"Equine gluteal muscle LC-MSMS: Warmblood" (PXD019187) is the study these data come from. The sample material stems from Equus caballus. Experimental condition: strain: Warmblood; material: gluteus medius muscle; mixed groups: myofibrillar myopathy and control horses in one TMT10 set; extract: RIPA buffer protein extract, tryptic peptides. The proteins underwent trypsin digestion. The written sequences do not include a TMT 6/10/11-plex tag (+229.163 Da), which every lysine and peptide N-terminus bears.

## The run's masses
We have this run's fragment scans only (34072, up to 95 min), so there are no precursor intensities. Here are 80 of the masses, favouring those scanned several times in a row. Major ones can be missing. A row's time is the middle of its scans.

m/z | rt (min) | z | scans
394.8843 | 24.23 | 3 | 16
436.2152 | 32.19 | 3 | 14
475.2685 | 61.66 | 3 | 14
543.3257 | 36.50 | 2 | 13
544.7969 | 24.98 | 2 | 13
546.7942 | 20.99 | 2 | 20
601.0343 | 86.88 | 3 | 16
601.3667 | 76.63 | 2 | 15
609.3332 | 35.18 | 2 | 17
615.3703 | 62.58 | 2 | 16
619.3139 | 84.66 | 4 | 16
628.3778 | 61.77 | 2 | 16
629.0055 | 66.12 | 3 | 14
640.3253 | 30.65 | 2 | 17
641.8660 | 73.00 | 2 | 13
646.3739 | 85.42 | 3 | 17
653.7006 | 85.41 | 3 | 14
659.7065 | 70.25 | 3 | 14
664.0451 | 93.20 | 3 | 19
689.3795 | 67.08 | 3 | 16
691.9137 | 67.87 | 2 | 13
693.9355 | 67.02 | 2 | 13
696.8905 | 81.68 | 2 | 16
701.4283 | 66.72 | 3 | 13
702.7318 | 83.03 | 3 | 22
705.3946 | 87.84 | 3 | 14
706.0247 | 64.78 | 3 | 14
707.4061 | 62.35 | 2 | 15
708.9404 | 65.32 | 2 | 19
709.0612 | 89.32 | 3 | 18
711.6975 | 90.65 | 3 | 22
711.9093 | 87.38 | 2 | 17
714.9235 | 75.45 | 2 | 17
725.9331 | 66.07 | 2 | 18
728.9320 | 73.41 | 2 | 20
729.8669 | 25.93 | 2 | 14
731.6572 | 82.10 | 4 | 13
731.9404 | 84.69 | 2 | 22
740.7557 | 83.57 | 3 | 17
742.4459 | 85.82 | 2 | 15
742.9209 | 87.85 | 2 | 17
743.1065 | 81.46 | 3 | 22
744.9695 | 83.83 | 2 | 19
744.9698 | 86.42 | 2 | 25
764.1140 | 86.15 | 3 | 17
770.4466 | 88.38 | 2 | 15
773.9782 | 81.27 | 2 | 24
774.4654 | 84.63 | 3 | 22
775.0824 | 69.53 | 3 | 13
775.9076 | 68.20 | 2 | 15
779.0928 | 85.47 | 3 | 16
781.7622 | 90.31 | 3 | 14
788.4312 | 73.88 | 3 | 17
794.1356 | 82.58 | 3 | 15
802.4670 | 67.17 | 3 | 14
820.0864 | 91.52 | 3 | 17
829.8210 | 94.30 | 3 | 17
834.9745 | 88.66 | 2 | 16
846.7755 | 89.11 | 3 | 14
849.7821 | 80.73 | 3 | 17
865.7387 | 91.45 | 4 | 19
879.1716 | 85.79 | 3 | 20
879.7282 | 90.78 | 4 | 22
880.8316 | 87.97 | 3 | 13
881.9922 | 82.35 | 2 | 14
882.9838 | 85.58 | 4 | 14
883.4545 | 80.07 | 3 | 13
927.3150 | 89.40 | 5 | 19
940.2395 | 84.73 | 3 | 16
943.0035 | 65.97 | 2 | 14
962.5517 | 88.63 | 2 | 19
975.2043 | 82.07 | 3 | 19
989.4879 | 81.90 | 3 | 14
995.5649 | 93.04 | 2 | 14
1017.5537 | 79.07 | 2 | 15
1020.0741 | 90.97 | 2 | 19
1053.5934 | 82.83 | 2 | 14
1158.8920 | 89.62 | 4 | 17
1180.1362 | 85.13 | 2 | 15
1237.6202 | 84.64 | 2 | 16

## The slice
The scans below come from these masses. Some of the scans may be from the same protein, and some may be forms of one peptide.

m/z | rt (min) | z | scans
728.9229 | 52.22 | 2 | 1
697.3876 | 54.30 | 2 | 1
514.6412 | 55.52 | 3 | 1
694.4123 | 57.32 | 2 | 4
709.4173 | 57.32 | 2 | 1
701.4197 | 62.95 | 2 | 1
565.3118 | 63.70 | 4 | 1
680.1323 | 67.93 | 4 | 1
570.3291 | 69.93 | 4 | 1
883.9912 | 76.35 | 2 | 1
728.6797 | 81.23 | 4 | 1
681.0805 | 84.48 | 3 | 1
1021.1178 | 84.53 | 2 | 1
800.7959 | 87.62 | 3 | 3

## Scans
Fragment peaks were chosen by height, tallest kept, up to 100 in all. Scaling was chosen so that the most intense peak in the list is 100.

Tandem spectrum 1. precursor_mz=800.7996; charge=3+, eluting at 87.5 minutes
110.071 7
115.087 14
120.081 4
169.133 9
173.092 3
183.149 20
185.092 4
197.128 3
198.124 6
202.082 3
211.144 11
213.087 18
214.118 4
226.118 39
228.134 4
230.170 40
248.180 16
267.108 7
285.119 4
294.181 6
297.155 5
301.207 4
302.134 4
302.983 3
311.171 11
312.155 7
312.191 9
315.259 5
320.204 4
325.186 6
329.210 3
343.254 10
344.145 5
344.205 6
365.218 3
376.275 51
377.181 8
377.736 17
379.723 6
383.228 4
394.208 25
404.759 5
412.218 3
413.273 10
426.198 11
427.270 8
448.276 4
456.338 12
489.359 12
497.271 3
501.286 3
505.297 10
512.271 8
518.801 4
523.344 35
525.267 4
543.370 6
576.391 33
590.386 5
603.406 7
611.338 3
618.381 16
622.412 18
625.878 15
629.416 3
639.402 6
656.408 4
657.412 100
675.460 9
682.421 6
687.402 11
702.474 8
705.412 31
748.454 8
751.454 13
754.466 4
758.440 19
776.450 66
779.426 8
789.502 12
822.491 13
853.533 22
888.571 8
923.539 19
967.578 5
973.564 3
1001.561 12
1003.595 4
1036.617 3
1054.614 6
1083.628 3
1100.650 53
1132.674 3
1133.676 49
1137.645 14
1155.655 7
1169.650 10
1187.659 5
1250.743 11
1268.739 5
Fragment annotation:
| m/z | ion |
|---|---|
| 120.081 | imm F |
| 230.170 | cleaved tag |
| 297.155 | internal-APQ |
| 301.207 | b(1) |
| 312.155 | internal-PDV |
| 325.186 | internal-PQV |
| 376.275 | y(1) |
| 412.218 | internal-PQVS |
| 426.198 | internal-PDVN |
| 448.276 | b(2) |
| 489.359 | y(2) |
| 505.297 | b(3) |
| 525.267 | internal-PDVNV |
| 576.391 | y(3) |
| 590.386 | a(4) |
| 618.381 | b(4) |
| 675.460 | y(4) |
| 687.402 | b(5)-H2O |
| 705.412 | b(5) |
| 748.454 | a(6) |
| 758.440 | b(6)-H2O |
| 776.450 | b(6) |
| 789.502 | y(5) |
| 888.571 | y(6) |
| 973.564 | a(8) |
| 1001.561 | b(8) |
| 1003.595 | y(7) |
| 1083.628 | y(8)-NH3 |
| 1169.650 | b(10)-H2O |
| 1187.659 | b(10) |
ID: AFGISAPQVSIPDVNVSLK
Est. probability: 99%
Protein: AHNAK nucleoprotein (AHNAK, A0A3Q2HJF2)

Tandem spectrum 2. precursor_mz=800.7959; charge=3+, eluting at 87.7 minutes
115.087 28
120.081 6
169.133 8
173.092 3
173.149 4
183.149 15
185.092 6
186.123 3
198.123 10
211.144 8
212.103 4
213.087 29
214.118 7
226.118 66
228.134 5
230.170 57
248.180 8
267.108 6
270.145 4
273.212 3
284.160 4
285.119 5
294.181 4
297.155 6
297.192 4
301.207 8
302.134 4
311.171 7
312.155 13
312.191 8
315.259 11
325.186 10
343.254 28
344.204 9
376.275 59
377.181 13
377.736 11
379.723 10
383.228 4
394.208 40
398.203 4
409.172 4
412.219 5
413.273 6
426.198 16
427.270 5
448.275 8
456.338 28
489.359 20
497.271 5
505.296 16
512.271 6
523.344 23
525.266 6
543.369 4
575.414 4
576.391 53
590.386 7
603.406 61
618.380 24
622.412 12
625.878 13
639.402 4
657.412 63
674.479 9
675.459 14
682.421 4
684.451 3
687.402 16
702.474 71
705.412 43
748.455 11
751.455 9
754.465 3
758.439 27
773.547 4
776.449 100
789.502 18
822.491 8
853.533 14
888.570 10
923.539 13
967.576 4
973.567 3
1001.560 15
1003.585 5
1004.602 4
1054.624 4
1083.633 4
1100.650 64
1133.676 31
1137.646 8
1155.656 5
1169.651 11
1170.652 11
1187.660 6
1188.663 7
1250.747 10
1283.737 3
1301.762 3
Same precursor as scan 1 and at about the same time. Recurring here: scan 1's b(8), b(10), y(1), y(2), y(3), y(4), y(5) and y(6).
Fragment annotation:
| m/z | ion |
|---|---|
| 120.081 | imm F |
| 230.170 | cleaved tag |
| 273.212 | a(1) |
| 297.155 | internal-APQ |
| 301.207 | b(1) |
| 312.155 | internal-PDV |
| 325.186 | internal-PQV |
| 376.275 | y(1) |
| 412.219 | internal-PQVS |
| 426.198 | internal-PDVN |
| 448.275 | b(2) |
| 489.359 | y(2) |
| 505.296 | b(3) |
| 525.266 | internal-PDVNV |
| 576.391 | y(3) |
| 590.386 | a(4) |
| 618.380 | b(4) |
| 675.459 | y(4) |
| 687.402 | b(5)-H2O |
| 705.412 | b(5) |
| 748.455 | a(6) |
| 758.439 | b(6)-H2O |
| 776.449 | b(6) |
| 789.502 | y(5) |
| 888.570 | y(6) |
| 973.567 | a(8) |
| 1001.560 | b(8) |
| 1083.633 | y(8)-NH3 |
| 1169.651 | b(10)-H2O |
| 1170.652 | b(10)-H2O 13C |
| 1187.660 | b(10) |
| 1188.663 | b(10) 13C |
ID: AFGISAPQVSIPDVNVSLK
Est. probability: 99%
Protein: AHNAK nucleoprotein (AHNAK, A0A3Q2HJF2)

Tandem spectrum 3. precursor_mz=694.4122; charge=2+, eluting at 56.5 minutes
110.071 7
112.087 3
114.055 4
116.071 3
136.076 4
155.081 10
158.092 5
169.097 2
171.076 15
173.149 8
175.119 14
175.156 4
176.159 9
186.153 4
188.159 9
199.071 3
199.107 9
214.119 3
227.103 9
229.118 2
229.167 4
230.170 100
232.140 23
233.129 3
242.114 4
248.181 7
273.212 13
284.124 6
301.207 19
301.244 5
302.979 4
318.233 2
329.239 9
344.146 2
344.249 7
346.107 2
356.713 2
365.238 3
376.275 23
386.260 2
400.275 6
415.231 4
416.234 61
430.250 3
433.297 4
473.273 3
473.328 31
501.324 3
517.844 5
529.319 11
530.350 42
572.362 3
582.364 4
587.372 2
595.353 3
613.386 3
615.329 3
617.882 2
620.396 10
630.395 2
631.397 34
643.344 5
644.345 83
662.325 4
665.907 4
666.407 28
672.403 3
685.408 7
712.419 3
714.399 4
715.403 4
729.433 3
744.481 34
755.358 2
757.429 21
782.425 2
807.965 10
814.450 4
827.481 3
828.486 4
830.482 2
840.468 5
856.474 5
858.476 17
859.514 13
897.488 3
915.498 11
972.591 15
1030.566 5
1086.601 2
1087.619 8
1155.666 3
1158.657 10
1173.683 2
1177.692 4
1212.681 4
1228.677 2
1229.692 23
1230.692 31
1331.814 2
Fragment annotation:
| m/z | ion |
|---|---|
| 155.081 | internal-GP |
| 229.118 | internal-DI |
| 230.170 | cleaved tag |
| 273.212 | a(1) |
| 301.207 | b(1) |
| 344.146 | internal-DID |
| 376.275 | y(1) |
| 416.234 | b(2) |
| 473.328 | y(2) |
| 501.324 | a(3) |
| 529.319 | b(3) |
| 530.350 | y(3) |
| 613.386 | y(4)-H2O |
| 631.397 | y(4) |
| 644.345 | b(4) |
| 685.408 | p-H2O++ |
| 729.433 | a(5) |
| 744.481 | y(5) |
| 757.429 | b(5) |
| 830.482 | a(6) |
| 840.468 | b(6)-H2O |
| 858.476 | b(6) |
| 859.514 | y(6) |
| 897.488 | b(7)-H2O |
| 915.498 | b(7) |
| 972.591 | y(7) |
| 1087.619 | y(8) |
ID: ADIDITGPK
Est. probability: 99%
Protein: AHNAK nucleoprotein (AHNAK, A0A3Q2HJF2)

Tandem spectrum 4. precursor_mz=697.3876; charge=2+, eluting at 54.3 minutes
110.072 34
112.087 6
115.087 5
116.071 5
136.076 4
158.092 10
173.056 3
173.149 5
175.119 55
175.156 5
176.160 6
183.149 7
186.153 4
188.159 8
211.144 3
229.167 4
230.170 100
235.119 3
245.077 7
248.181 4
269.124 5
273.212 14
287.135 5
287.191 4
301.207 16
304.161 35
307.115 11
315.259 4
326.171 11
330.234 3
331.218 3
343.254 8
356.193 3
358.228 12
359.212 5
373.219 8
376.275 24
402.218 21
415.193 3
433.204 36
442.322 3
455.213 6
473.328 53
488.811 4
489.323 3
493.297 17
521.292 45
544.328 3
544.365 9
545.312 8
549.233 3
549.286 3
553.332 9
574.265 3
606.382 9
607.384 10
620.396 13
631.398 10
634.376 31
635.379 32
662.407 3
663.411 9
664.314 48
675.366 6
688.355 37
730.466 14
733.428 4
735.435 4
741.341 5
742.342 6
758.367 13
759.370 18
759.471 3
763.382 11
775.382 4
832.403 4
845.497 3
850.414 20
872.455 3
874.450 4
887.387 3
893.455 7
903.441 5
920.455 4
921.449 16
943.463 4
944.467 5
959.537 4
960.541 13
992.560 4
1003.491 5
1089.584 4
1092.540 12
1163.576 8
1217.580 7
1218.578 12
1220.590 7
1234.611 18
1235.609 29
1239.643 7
Fragment annotation:
| m/z | ion |
|---|---|
| 230.170 | cleaved tag |
| 287.191 | b(1) |
| 376.275 | y(1) |
| 402.218 | b(2) |
| 473.328 | y(2) |
| 521.292 | a(3) |
| 544.365 | y(3) |
| 549.286 | b(3) |
| 631.398 | y(4) |
| 664.314 | b(4) |
| 730.466 | y(5) |
| 763.382 | b(5) |
| 832.403 | b(6)-H2O |
| 845.497 | y(6) |
| 850.414 | b(6) |
| 893.455 | a(7) |
| 903.441 | b(7)-H2O |
| 921.449 | b(7) |
| 992.560 | y(7) |
| 1089.584 | y(8)-H2O |
ID: GDFDVSAPK
Est. probability: 99%
Protein: AHNAK nucleoprotein (AHNAK, A0A3Q2HJF2)

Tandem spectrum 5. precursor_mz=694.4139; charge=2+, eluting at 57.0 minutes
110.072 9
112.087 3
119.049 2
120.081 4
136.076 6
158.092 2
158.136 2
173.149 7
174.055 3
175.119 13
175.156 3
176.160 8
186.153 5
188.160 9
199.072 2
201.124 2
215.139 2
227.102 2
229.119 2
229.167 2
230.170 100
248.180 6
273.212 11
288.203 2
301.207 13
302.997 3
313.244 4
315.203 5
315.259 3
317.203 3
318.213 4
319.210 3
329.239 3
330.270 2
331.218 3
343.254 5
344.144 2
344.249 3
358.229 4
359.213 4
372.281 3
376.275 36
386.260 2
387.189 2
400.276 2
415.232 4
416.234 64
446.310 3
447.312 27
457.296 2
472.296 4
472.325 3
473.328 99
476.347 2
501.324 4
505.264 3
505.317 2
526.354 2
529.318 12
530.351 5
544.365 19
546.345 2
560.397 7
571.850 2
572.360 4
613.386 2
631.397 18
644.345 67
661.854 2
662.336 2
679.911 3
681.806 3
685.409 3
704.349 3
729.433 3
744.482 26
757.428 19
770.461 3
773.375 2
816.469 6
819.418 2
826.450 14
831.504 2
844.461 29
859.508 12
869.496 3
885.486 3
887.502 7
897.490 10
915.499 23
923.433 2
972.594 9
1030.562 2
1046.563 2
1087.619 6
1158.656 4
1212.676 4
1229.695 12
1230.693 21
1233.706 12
Fragment annotation:
| m/z | ion |
|---|---|
| 201.124 | internal-LS |
| 229.119 | internal-DI |
| 230.170 | cleaved tag |
| 273.212 | a(1) |
| 301.207 | b(1) |
| 344.144 | internal-DID |
| 376.275 | y(1) |
| 387.189 | internal-DLSA |
| 416.234 | b(2) |
| 473.328 | y(2) |
| 501.324 | a(3) |
| 526.354 | y(3)-H2O |
| 529.318 | b(3) |
| 544.365 | y(3) |
| 613.386 | y(4)-H2O |
| 631.397 | y(4) |
| 644.345 | b(4) |
| 685.409 | p-H2O++ |
| 729.433 | a(5) |
| 744.482 | y(5) |
| 757.428 | b(5) |
| 816.469 | a(6) |
| 826.450 | b(6)-H2O |
| 844.461 | b(6) |
| 859.508 | y(6) |
| 887.502 | a(7) |
| 897.490 | b(7)-H2O |
| 915.499 | b(7) |
| 972.594 | y(7) |
| 1087.619 | y(8) |
ID: ADIDLSAPK
Est. probability: 99%
Protein: AHNAK nucleoprotein (AHNAK, A0A3Q2HJF2)

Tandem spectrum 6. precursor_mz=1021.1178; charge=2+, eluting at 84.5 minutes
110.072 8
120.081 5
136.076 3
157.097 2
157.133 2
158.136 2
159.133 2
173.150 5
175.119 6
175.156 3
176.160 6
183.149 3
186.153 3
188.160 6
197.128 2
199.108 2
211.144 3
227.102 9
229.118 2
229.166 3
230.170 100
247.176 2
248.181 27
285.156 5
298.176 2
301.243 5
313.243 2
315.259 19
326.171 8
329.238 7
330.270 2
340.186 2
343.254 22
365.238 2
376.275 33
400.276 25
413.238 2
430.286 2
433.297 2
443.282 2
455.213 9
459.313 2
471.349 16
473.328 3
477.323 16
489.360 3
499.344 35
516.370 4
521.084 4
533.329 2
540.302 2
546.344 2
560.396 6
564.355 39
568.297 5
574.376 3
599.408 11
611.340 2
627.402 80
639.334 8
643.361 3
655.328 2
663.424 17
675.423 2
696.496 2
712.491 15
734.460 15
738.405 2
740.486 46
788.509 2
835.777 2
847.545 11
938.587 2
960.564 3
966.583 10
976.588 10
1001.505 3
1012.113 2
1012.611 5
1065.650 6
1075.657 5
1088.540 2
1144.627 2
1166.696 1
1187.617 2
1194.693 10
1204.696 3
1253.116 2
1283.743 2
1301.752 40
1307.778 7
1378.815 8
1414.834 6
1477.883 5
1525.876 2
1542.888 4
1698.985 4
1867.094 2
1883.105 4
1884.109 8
Fragment annotation:
| m/z | ion |
|---|---|
| 157.097 | internal-GV |
| 183.149 | internal-LP-CO |
| 199.108 | internal-PE-CO |
| 211.144 | internal-LP |
| 227.102 | internal-PE |
| 229.118 | internal-EV |
| 230.170 | cleaved tag |
| 285.156 | internal-GVQ |
| 315.259 | a(1) |
| 326.171 | internal-PEV |
| 340.186 | internal-LPE |
| 343.254 | b(1) |
| 376.275 | y(1) |
| 400.276 | b(2) |
| 413.238 | internal-VELA |
| 455.213 | internal-PEVE |
| 459.313 | y(2)-H2O |
| 471.349 | a(3) |
| 477.323 | y(2) |
| 499.344 | b(3) |
| 546.344 | y(3)-H2O |
| 564.355 | y(3) |
| 568.297 | internal-PEVEL |
| 599.408 | a(4) |
| 627.402 | b(4) |
| 639.334 | internal-PEVELA |
| 663.424 | y(4) |
| 712.491 | a(5) |
| 734.460 | y(5) |
| 740.486 | b(5) |
| 847.545 | y(6) |
| 938.587 | a(7) |
| 966.583 | b(7) |
| 976.588 | y(7) |
| 1012.113 | p-H2O++ |
| 1012.611 | p-NH3++ |
| 1065.650 | b(8) |
| 1075.657 | y(8) |
| 1166.696 | a(9) |
| 1194.693 | b(9) |
| 1204.696 | y(9) |
| 1283.743 | y(10)-H2O |
| 1301.752 | y(10) |
| 1307.778 | b(10) |
| 1378.815 | b(11) |
| 1414.834 | y(11) |
| 1477.883 | b(12) |
| 1525.876 | y(12)-NH3 |
| 1542.888 | y(12) |
| 1698.985 | y(14) |
ID: IGVQLPEVELAVSTK
Est. probability: 99%
Protein: AHNAK nucleoprotein (AHNAK, A0A3Q2HJF2)

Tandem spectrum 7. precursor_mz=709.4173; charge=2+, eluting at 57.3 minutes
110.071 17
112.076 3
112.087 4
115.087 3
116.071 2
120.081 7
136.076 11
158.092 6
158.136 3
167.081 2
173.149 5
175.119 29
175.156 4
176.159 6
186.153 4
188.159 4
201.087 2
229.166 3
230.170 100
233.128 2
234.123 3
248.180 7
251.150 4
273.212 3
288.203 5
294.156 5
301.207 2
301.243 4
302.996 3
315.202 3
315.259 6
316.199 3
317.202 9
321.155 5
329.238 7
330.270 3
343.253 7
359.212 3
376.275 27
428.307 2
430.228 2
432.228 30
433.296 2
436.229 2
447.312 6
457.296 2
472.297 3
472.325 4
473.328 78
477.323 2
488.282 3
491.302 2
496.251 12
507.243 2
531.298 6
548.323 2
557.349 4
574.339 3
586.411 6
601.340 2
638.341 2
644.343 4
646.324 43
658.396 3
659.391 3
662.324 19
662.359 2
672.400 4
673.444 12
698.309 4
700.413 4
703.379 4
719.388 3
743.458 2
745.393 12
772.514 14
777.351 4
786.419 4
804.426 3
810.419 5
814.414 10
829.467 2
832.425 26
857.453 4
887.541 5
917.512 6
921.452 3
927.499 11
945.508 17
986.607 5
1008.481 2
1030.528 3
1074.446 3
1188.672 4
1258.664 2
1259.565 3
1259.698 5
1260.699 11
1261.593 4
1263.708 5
Fragment annotation:
| m/z | ion |
|---|---|
| 230.170 | cleaved tag |
| 317.202 | b(1) |
| 376.275 | y(1) |
| 432.228 | b(2) |
| 473.328 | y(2) |
| 531.298 | b(3) |
| 586.411 | y(3) |
| 646.324 | b(4) |
| 673.444 | y(4) |
| 700.413 | p-H2O++ |
| 745.393 | b(5) |
| 772.514 | y(5) |
| 804.426 | a(6) |
| 814.414 | b(6)-H2O |
| 832.425 | b(6) |
| 887.541 | y(6) |
| 917.512 | a(7) |
| 927.499 | b(7)-H2O |
| 945.508 | b(7) |
| 986.607 | y(7) |
ID: SDVDVSLPK
Est. probability: 99%
Protein: AHNAK nucleoprotein (AHNAK, A0A3Q2HJF2)

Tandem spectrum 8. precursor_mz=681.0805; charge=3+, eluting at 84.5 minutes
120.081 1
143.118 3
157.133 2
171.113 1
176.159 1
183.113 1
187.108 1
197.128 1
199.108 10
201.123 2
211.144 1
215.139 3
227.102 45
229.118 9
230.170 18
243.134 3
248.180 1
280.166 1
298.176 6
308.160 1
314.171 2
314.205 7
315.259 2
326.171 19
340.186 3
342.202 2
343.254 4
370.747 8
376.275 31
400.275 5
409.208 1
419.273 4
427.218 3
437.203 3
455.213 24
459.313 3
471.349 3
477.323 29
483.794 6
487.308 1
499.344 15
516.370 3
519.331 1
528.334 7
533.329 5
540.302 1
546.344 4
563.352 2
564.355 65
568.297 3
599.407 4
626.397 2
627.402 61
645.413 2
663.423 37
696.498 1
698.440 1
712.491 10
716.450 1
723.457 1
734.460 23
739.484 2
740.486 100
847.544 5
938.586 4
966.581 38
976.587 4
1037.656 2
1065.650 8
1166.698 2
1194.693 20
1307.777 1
The same neutral mass as scan 6, in a different charge state and at about the same time. Shared peaks include scan 6's b(10), y(1), y(2), y(3), y(4), y(5), y(6) and y(7).
Fragment annotation:
| m/z | ion |
|---|---|
| 143.118 | internal-AV-CO |
| 171.113 | internal-AV |
| 187.108 | internal-VS |
| 199.108 | internal-PE-CO |
| 201.123 | internal-EV-CO |
| 211.144 | internal-LP |
| 215.139 | internal-EL-CO |
| 227.102 | internal-PE |
| 229.118 | internal-EV |
| 230.170 | cleaved tag |
| 243.134 | internal-EL |
| 308.160 | internal-PEV-H2O |
| 314.171 | internal-ELA |
| 315.259 | a(1) |
| 326.171 | internal-PEV |
| 340.186 | internal-LPE |
| 342.202 | internal-VEL |
| 343.254 | b(1) |
| 376.275 | y(1) |
| 400.275 | b(2) |
| 455.213 | internal-PEVE |
| 459.313 | y(2)-H2O |
| 471.349 | a(3) |
| 477.323 | y(2) |
| 499.344 | b(3) |
| 546.344 | y(3)-H2O |
| 564.355 | y(3) |
| 568.297 | internal-PEVEL |
| 599.407 | a(4) |
| 627.402 | b(4) |
| 645.413 | y(4)-H2O |
| 663.423 | y(4) |
| 712.491 | a(5) |
| 716.450 | y(5)-H2O |
| 723.457 | b(5)-NH3 |
| 734.460 | y(5) |
| 740.486 | b(5) |
| 847.544 | y(6) |
| 938.586 | a(7) |
| 966.581 | b(7) |
| 976.587 | y(7) |
| 1037.656 | a(8) |
| 1065.650 | b(8) |
| 1166.698 | a(9) |
| 1194.693 | b(9) |
| 1307.777 | b(10) |
ID: IGVQLPEVELAVSTK
Est. probability: 99%
Protein: AHNAK nucleoprotein (AHNAK, A0A3Q2HJF2)

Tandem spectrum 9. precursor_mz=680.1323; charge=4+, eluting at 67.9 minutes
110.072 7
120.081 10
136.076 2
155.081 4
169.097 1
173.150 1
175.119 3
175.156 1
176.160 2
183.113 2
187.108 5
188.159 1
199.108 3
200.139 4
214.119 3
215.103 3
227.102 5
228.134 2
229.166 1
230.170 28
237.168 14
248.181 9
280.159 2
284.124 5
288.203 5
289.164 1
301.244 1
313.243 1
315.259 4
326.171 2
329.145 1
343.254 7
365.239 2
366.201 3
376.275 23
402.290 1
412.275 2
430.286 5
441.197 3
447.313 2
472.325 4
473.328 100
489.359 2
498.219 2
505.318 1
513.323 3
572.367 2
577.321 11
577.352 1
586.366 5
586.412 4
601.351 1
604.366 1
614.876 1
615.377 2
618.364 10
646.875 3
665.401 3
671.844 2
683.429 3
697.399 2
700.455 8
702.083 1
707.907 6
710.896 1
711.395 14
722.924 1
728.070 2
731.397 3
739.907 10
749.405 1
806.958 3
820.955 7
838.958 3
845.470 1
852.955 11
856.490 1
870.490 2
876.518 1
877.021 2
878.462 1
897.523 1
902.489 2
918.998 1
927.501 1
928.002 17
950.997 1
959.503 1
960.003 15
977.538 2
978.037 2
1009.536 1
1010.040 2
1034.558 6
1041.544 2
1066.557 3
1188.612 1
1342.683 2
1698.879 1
Fragment annotation:
| m/z | ion |
|---|---|
| 120.081 | imm F |
| 155.081 | internal-PG |
| 187.108 | internal-VD-CO |
| 199.108 | internal-PE-CO |
| 200.139 | internal-NL-CO |
| 214.119 | internal-VN |
| 215.103 | internal-VD |
| 227.102 | internal-PE |
| 228.134 | internal-NL |
| 230.170 | cleaved tag |
| 237.168 | y(2)++ |
| 284.124 | internal-EGP |
| 315.259 | a(1) |
| 326.171 | internal-PEV |
| 329.145 | internal-DVN |
| 343.254 | b(1) |
| 376.275 | y(1) |
| 402.290 | a(2) |
| 412.275 | b(2)-H2O |
| 430.286 | b(2) |
| 441.197 | internal-PEVD |
| 473.328 | y(2) |
| 513.323 | b(3)-CH4SO |
| 577.321 | b(3) |
| 586.412 | y(3) |
| 601.351 | internal-KGEG |
| 618.364 | b(7)++ |
| 646.875 | b(8)++ |
| 683.429 | y(4)-NH3 |
| 700.455 | y(4) |
| 711.395 | b(9)++ |
| 731.397 | b(5) |
| 739.907 | b(10)++ |
| 845.470 | internal-PGFKGE |
| 852.955 | b(12)++ |
| 878.462 | b(6) |
| 897.523 | y(6)-NH3 |
| 902.489 | b(13)++ |
| 950.997 | b(14)-H2O++ |
| 960.003 | b(14)++ |
| 1009.536 | b(15)++ |
| 1010.040 | b(15)++ 13C |
| 1066.557 | b(16)++ |
ID: ISM[+15.9949]PGFKGEGPEVDVNLPK
Est. probability: 99%
Protein: AHNAK nucleoprotein (AHNAK, A0A3Q2HJF2)

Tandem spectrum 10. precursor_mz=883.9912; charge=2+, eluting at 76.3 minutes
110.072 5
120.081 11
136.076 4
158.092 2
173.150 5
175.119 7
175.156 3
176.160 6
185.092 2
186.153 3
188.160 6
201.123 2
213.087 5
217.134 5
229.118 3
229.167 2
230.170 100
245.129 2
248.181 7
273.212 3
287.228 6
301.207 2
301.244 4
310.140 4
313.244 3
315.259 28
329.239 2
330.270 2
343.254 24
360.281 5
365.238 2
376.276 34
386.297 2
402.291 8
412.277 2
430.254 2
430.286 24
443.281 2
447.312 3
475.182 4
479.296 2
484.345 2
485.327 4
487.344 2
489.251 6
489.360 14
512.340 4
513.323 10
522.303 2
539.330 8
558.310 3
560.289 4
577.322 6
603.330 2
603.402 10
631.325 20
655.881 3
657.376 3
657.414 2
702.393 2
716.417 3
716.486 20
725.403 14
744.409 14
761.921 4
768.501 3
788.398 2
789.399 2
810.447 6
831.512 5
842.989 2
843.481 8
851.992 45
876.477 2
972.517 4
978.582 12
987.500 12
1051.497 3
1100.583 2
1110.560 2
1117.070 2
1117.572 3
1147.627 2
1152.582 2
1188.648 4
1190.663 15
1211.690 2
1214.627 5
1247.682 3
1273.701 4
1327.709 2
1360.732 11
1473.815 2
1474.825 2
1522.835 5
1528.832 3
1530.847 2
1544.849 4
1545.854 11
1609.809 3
Fragment annotation:
| m/z | ion |
|---|---|
| 120.081 | imm F |
| 230.170 | cleaved tag |
| 315.259 | a(1) |
| 343.254 | b(1) |
| 376.276 | y(1) |
| 402.291 | a(2) |
| 412.277 | b(2)-H2O |
| 430.286 | b(2) |
| 475.182 | internal-PDFD |
| 489.360 | y(2) |
| 513.323 | b(3)-CH4SO |
| 577.322 | b(3) |
| 603.402 | y(3) |
| 716.486 | y(4) |
| 725.403 | b(5)-CH4SO |
| 789.399 | b(5) |
| 831.512 | y(5) |
| 851.992 | p-CH4SO++ |
| 978.582 | y(6) |
| 987.500 | b(7)-CH4SO |
| 1051.497 | b(7) |
| 1100.583 | b(8)-CH4SO |
| 1190.663 | y(8) |
| 1214.627 | b(9)-CH4SO |
| 1273.701 | y(9)-CH4SO |
| 1327.709 | b(10)-CH4SO |
| 1360.732 | y(10)-CH4SO |
ID: ISM[+15.9949]PDFDLNLK
Est. probability: 99%
Protein: AHNAK nucleoprotein (AHNAK, A0A3Q2HJF2)

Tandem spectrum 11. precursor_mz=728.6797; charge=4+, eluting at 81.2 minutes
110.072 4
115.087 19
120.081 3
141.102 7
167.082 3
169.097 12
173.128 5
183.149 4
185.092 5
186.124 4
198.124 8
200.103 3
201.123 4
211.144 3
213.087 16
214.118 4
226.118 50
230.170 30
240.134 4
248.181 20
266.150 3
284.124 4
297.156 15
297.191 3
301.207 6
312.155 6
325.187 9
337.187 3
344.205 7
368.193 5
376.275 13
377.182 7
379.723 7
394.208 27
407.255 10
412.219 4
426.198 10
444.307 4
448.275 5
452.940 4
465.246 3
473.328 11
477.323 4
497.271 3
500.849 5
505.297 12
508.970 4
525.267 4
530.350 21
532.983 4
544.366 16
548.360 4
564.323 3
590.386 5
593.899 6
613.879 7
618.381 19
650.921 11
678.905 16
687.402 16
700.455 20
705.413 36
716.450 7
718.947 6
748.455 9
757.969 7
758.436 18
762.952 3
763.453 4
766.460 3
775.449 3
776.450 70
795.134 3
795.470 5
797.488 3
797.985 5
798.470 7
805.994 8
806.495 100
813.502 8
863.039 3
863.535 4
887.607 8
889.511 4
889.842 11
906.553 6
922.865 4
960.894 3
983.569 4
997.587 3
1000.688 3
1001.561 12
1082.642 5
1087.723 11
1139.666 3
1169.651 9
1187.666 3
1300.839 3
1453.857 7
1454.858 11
Against scan 1, the neutral mass is about 511.31 Da heavier. Shared peaks include scan 1's b(2), b(3), b(4), b(5), b(6), b(8), b(10) and y(1). Moved by the same mass: scan 1's y(2) to 1000.688 (y(5) here), y(3) to 1087.723 (y(6) here), y(5) to 1300.839 (y(8) here).
Fragment annotation:
| m/z | ion |
|---|---|
| 120.081 | imm F |
| 141.102 | internal-AP-CO |
| 169.097 | internal-AP |
| 173.128 | internal-IS-CO |
| 183.149 | internal-IP-CO |
| 185.092 | internal-PD-CO |
| 186.124 | internal-VN-CO |
| 198.124 | internal-PQ-CO |
| 201.123 | internal-IS |
| 211.144 | internal-IP |
| 213.087 | internal-PD |
| 214.118 | internal-VN |
| 226.118 | internal-PQ |
| 230.170 | cleaved tag |
| 297.156 | internal-APQ |
| 301.207 | b(1) |
| 312.155 | internal-PDV |
| 325.187 | internal-PQV |
| 376.275 | y(1) |
| 412.219 | internal-PQVS |
| 426.198 | internal-PDVN |
| 444.307 | y(4)++ |
| 448.275 | b(2) |
| 473.328 | y(2) |
| 500.849 | y(5)++ |
| 505.297 | b(3) |
| 525.267 | internal-PDVNV |
| 530.350 | y(3) |
| 544.366 | y(6)++ |
| 590.386 | a(4) |
| 593.899 | y(7)++ |
| 618.381 | b(4) |
| 650.921 | y(8)++ |
| 687.402 | b(5)-H2O |
| 700.455 | y(9)++ |
| 705.413 | b(5) |
| 748.455 | a(6) |
| 757.969 | y(10)++ |
| 758.436 | b(6)-H2O |
| 776.450 | b(6) |
| 797.488 | y(11)-H2O++ |
| 797.985 | y(11)-NH3++ |
| 806.495 | y(11)++ |
| 863.039 | y(12)++ |
| 863.535 | y(12)++ 13C |
| 887.607 | y(4) |
| 906.553 | y(13)++ |
| 1000.688 | y(5) |
| 1001.561 | b(8) |
| 1087.723 | y(6) |
| 1169.651 | b(10)-H2O |
| 1187.666 | b(10) |
| 1300.839 | y(8) |
ID: AFGISAPQVSIPDVNVSLKGPK
Est. probability: 99%
Protein: AHNAK nucleoprotein (AHNAK, A0A3Q2HJF2)

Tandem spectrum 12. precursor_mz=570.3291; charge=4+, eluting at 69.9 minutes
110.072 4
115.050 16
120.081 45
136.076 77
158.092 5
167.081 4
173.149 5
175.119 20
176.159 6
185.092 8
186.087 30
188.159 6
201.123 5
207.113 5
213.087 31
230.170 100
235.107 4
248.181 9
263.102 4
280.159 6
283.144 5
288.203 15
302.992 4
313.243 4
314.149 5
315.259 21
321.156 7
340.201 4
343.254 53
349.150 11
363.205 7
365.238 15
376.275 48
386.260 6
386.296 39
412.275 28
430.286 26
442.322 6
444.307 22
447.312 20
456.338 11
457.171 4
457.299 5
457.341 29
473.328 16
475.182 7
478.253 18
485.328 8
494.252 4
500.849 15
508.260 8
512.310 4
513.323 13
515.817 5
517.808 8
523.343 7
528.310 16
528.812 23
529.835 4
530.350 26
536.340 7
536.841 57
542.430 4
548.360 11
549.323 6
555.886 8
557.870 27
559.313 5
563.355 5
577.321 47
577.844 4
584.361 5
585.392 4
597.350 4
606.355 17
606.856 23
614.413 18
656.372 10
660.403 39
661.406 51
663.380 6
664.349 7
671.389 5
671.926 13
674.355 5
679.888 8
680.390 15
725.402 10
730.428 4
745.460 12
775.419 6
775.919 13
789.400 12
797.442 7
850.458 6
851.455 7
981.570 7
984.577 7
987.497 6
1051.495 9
Compared with scan 10, this peptide measures about 511.32 Da heavier. Recurring here: scan 10's b(1), b(2), b(3), b(5), b(7) and y(1).
Fragment annotation:
| m/z | ion |
|---|---|
| 120.081 | imm F |
| 230.170 | cleaved tag |
| 315.259 | a(1) |
| 343.254 | b(1) |
| 376.275 | y(1) |
| 412.275 | b(2)-H2O |
| 430.286 | b(2) |
| 444.307 | y(4)++ |
| 473.328 | y(2) |
| 475.182 | internal-PDFD |
| 500.849 | y(5)++ |
| 513.323 | y(3)-NH3 |
| 530.350 | y(3) |
| 549.323 | a(3) |
| 557.870 | y(6)++ |
| 559.313 | b(3)-H2O |
| 577.321 | b(3) |
| 585.392 | internal-NLK |
| 614.413 | y(7)++ |
| 671.926 | y(8)++ |
| 725.402 | b(5)-CH4SO |
| 745.460 | y(9)++ |
| 789.400 | b(5) |
| 987.497 | b(7)-CH4SO |
| 1051.495 | b(7) |
ID: ISM[+15.9949]PDFDLNLKGPK
Est. probability: 99%
Protein: AHNAK nucleoprotein (AHNAK, A0A3Q2HJF2)

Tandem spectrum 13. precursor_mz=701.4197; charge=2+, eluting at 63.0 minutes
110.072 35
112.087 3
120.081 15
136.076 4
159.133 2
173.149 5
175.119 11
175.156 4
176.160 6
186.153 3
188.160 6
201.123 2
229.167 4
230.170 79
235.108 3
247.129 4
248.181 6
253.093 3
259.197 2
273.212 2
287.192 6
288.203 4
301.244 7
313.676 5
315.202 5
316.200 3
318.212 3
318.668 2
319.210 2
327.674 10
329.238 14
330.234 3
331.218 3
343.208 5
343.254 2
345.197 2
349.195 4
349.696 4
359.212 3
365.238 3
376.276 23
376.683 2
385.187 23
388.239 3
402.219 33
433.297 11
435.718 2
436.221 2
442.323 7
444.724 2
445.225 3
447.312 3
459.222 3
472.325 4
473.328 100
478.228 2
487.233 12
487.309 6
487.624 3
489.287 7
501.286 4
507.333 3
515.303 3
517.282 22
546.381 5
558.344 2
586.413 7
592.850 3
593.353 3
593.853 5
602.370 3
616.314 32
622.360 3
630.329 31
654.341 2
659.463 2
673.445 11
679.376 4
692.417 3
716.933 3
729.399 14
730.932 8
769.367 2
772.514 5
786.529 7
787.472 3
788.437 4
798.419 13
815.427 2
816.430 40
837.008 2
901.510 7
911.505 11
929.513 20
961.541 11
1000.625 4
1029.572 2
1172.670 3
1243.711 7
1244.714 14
Fragment annotation:
| m/z | ion |
|---|---|
| 230.170 | cleaved tag |
| 259.197 | a(1) |
| 287.192 | b(1) |
| 376.276 | y(1) |
| 402.219 | b(2) |
| 473.328 | y(2) |
| 501.286 | b(3) |
| 586.413 | y(3) |
| 616.314 | b(4) |
| 673.445 | y(4) |
| 692.417 | p-H2O++ |
| 729.399 | b(5) |
| 786.529 | y(5) |
| 788.437 | a(6) |
| 798.419 | b(6)-H2O |
| 816.430 | b(6) |
| 911.505 | b(7)-H2O |
| 929.513 | b(7) |
| 1000.625 | y(7) |
ID: GDVDISLPK
Est. probability: 60%
Close rivals: GDLDVSIPK (30%)
The evidence is split between these peptides.
Likely co-fragmented peptide: TGEHDFGAAFDGDGDRNM[+15.9949]ILGK (4+, m/z 700.09): b(2) 388.239, y(2) 433.297, b(3) 517.282, y(3) 546.381, b(4) 654.341, y(4) 659.463, b(5) 769.367

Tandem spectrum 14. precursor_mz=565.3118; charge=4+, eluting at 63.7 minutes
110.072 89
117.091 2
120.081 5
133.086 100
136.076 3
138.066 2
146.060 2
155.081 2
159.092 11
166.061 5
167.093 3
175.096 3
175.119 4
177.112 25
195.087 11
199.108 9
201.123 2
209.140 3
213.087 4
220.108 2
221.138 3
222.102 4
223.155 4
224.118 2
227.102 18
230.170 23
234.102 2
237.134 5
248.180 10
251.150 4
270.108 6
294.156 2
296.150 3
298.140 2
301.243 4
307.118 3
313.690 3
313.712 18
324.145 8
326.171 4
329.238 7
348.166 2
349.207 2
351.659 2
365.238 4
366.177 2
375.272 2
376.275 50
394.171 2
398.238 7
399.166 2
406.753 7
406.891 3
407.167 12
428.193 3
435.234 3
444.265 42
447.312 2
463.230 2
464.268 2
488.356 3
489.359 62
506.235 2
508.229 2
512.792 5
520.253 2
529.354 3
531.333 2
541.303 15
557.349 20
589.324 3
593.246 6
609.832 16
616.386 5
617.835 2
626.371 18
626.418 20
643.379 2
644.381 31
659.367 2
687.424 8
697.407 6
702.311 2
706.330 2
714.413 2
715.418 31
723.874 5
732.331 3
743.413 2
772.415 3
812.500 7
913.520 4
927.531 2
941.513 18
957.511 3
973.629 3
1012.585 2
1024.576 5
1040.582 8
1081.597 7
Fragment annotation:
| m/z | ion |
|---|---|
| 110.072 | imm H |
| 155.081 | internal-GP |
| 159.092 | imm W |
| 167.093 | internal-HG-CO |
| 195.087 | internal-HG |
| 199.108 | internal-PE-CO |
| 201.123 | internal-IS |
| 209.140 | internal-VH-CO |
| 213.087 | internal-PD |
| 223.155 | internal-HL-CO |
| 227.102 | internal-PE |
| 230.170 | cleaved tag |
| 237.134 | internal-VH |
| 251.150 | internal-HL |
| 270.108 | internal-GPD |
| 294.156 | internal-VHG |
| 296.150 | internal-WH-CO |
| 298.140 | internal-APE |
| 301.243 | a(1) |
| 313.712 | y(3)++ |
| 324.145 | internal-WH |
| 326.171 | internal-PEV |
| 329.238 | b(1) |
| 348.166 | internal-EVH-H2O |
| 366.177 | internal-EVH |
| 376.275 | y(1) |
| 398.238 | y(4)-NH3++ |
| 399.166 | internal-PDW |
| 406.753 | y(4)++ |
| 406.891 | y(8)+++ |
| 407.167 | internal-HGPD |
| 444.265 | b(2) |
| 463.230 | internal-PEVH |
| 464.268 | y(5)++ |
| 489.359 | y(2) |
| 512.792 | y(6)++ |
| 520.253 | internal-PEVHG |
| 529.354 | a(3) |
| 541.303 | y(7)++ |
| 557.349 | b(3) |
| 589.324 | b(9)++ |
| 609.832 | y(8)++ |
| 616.386 | a(4) |
| 617.835 | b(10)++ |
| 626.371 | b(4)-H2O |
| 626.418 | y(3) |
| 644.381 | b(4) |
| 659.367 | y(9)++ |
| 687.424 | a(5) |
| 697.407 | b(5)-H2O |
| 715.418 | b(5) |
| 723.874 | b(12)++ |
| 772.415 | y(11)++ |
| 812.500 | y(4) |
| 913.520 | a(7) |
| 927.531 | y(5) |
| 941.513 | b(7) |
| 1012.585 | a(8) |
| 1024.576 | y(6) |
| 1040.582 | b(8) |
| 1081.597 | y(7) |
ID: VDISAPEVHGPDWHLK
Est. probability: 99%
Protein: AHNAK nucleoprotein (AHNAK, A0A3Q2HJF2)

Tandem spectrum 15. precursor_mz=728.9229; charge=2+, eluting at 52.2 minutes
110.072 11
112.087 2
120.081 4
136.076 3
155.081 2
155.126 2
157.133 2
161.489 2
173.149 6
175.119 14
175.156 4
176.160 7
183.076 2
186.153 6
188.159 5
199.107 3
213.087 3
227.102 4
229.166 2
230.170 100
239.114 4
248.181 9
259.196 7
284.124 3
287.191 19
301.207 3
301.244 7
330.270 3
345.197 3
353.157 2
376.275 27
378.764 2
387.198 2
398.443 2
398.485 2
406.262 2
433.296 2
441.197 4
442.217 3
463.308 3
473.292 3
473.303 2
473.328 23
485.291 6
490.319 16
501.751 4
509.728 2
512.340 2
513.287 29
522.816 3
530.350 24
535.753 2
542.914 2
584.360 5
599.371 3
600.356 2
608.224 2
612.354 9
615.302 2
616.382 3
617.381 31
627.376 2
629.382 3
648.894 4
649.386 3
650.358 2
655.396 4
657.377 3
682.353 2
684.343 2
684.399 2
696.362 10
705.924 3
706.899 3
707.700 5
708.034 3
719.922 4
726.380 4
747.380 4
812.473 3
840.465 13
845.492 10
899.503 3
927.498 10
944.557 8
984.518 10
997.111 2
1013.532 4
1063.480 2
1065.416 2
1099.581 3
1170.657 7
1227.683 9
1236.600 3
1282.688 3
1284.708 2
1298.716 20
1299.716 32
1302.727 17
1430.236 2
Fragment annotation:
| m/z | ion |
|---|---|
| 230.170 | cleaved tag |
| 259.196 | a(1) |
| 287.191 | b(1) |
| 376.275 | y(1) |
| 441.197 | internal-PEVD |
| 473.328 | y(2) |
| 485.291 | a(3) |
| 512.340 | y(3)-H2O |
| 513.287 | b(3) |
| 530.350 | y(3) |
| 584.360 | a(4) |
| 599.371 | y(4)-H2O |
| 600.356 | y(4)-NH3 |
| 612.354 | b(4) |
| 617.381 | y(4) |
| 719.922 | p-H2O++ |
| 812.473 | a(6) |
| 840.465 | b(6) |
| 845.492 | y(6) |
| 899.503 | a(7) |
| 927.498 | b(7) |
| 944.557 | y(7) |
| 984.518 | b(8) |
| 1170.657 | y(9) |
ID: GPEVDISGPK
Est. probability: 99%
Protein: AHNAK nucleoprotein (AHNAK, A0A3Q2HJF2)

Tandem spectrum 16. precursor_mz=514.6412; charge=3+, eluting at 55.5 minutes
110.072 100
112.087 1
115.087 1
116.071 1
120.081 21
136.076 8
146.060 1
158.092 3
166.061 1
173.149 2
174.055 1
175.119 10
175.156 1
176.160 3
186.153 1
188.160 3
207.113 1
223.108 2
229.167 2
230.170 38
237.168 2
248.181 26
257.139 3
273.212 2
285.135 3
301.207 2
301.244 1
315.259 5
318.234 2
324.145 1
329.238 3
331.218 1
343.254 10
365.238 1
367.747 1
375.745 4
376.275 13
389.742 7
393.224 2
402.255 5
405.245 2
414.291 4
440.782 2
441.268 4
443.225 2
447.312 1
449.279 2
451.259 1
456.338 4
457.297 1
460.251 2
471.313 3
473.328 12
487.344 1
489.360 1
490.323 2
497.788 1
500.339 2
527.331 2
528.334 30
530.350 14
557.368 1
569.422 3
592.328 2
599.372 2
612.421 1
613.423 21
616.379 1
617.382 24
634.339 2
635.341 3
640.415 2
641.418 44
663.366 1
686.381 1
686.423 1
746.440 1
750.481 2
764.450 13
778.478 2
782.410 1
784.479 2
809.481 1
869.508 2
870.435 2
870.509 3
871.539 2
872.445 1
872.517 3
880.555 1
Fragment annotation:
| m/z | ion |
|---|---|
| 110.072 | imm H |
| 120.081 | imm F |
| 230.170 | cleaved tag |
| 237.168 | y(2)++ |
| 257.139 | internal-HF-CO |
| 285.135 | internal-HF |
| 315.259 | a(1) |
| 343.254 | b(1) |
| 376.275 | y(1) |
| 389.742 | b(6)++ |
| 414.291 | b(2) |
| 451.259 | y(6)++ |
| 471.313 | b(3) |
| 473.328 | y(2) |
| 497.788 | b(8)-H2O++ |
| 500.339 | a(4) |
| 528.334 | b(4) |
| 530.350 | y(3) |
| 599.372 | y(4)-H2O |
| 613.423 | a(5) |
| 617.382 | y(4) |
| 641.418 | b(5) |
| 746.440 | y(5)-H2O |
| 750.481 | a(6) |
| 764.450 | y(5) |
| 778.478 | b(6) |
ID: LAGGLHFSGPK
Est. probability: 99%
Protein: AHNAK nucleoprotein (AHNAK, A0A3Q2HJF2)

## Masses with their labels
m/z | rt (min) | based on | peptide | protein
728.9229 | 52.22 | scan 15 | GPEVDISGPK | AHNAK
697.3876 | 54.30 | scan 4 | GDFDVSAPK | AHNAK
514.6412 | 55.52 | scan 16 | LAGGLHFSGPK | AHNAK
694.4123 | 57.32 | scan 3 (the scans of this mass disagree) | ADIDITGPK | AHNAK
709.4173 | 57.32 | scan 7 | SDVDVSLPK | AHNAK
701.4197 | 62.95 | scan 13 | GDVDISLPK (uncertain) | -
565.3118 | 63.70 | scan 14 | VDISAPEVHGPDWHLK | AHNAK
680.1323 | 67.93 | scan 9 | ISM[+15.9949]PGFKGEGPEVDVNLPK | AHNAK
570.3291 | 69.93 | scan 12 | ISM[+15.9949]PDFDLNLKGPK | AHNAK
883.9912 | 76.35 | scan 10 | ISM[+15.9949]PDFDLNLK | AHNAK
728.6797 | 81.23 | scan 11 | AFGISAPQVSIPDVNVSLKGPK | AHNAK
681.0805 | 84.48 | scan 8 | IGVQLPEVELAVSTK | AHNAK
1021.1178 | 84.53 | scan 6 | IGVQLPEVELAVSTK | AHNAK
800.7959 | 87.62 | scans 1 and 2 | AFGISAPQVSIPDVNVSLK | AHNAK

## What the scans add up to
- Scans 1, 2, 3, 4, 5, 6, 7, 8, 9, 10, 11, 12, 14, 15 and 16: 13 peptides of AHNAK nucleoprotein (AHNAK, A0A3Q2HJF2). These scans cover residues 2264-2272, 2322-2330, 2490-2505, 2763-2781, 3080-3093, 3320-3329, 3948-3956, 4390-4398, 5175-5196, 5608-5618 and 5869-5883 of its 5885 residues.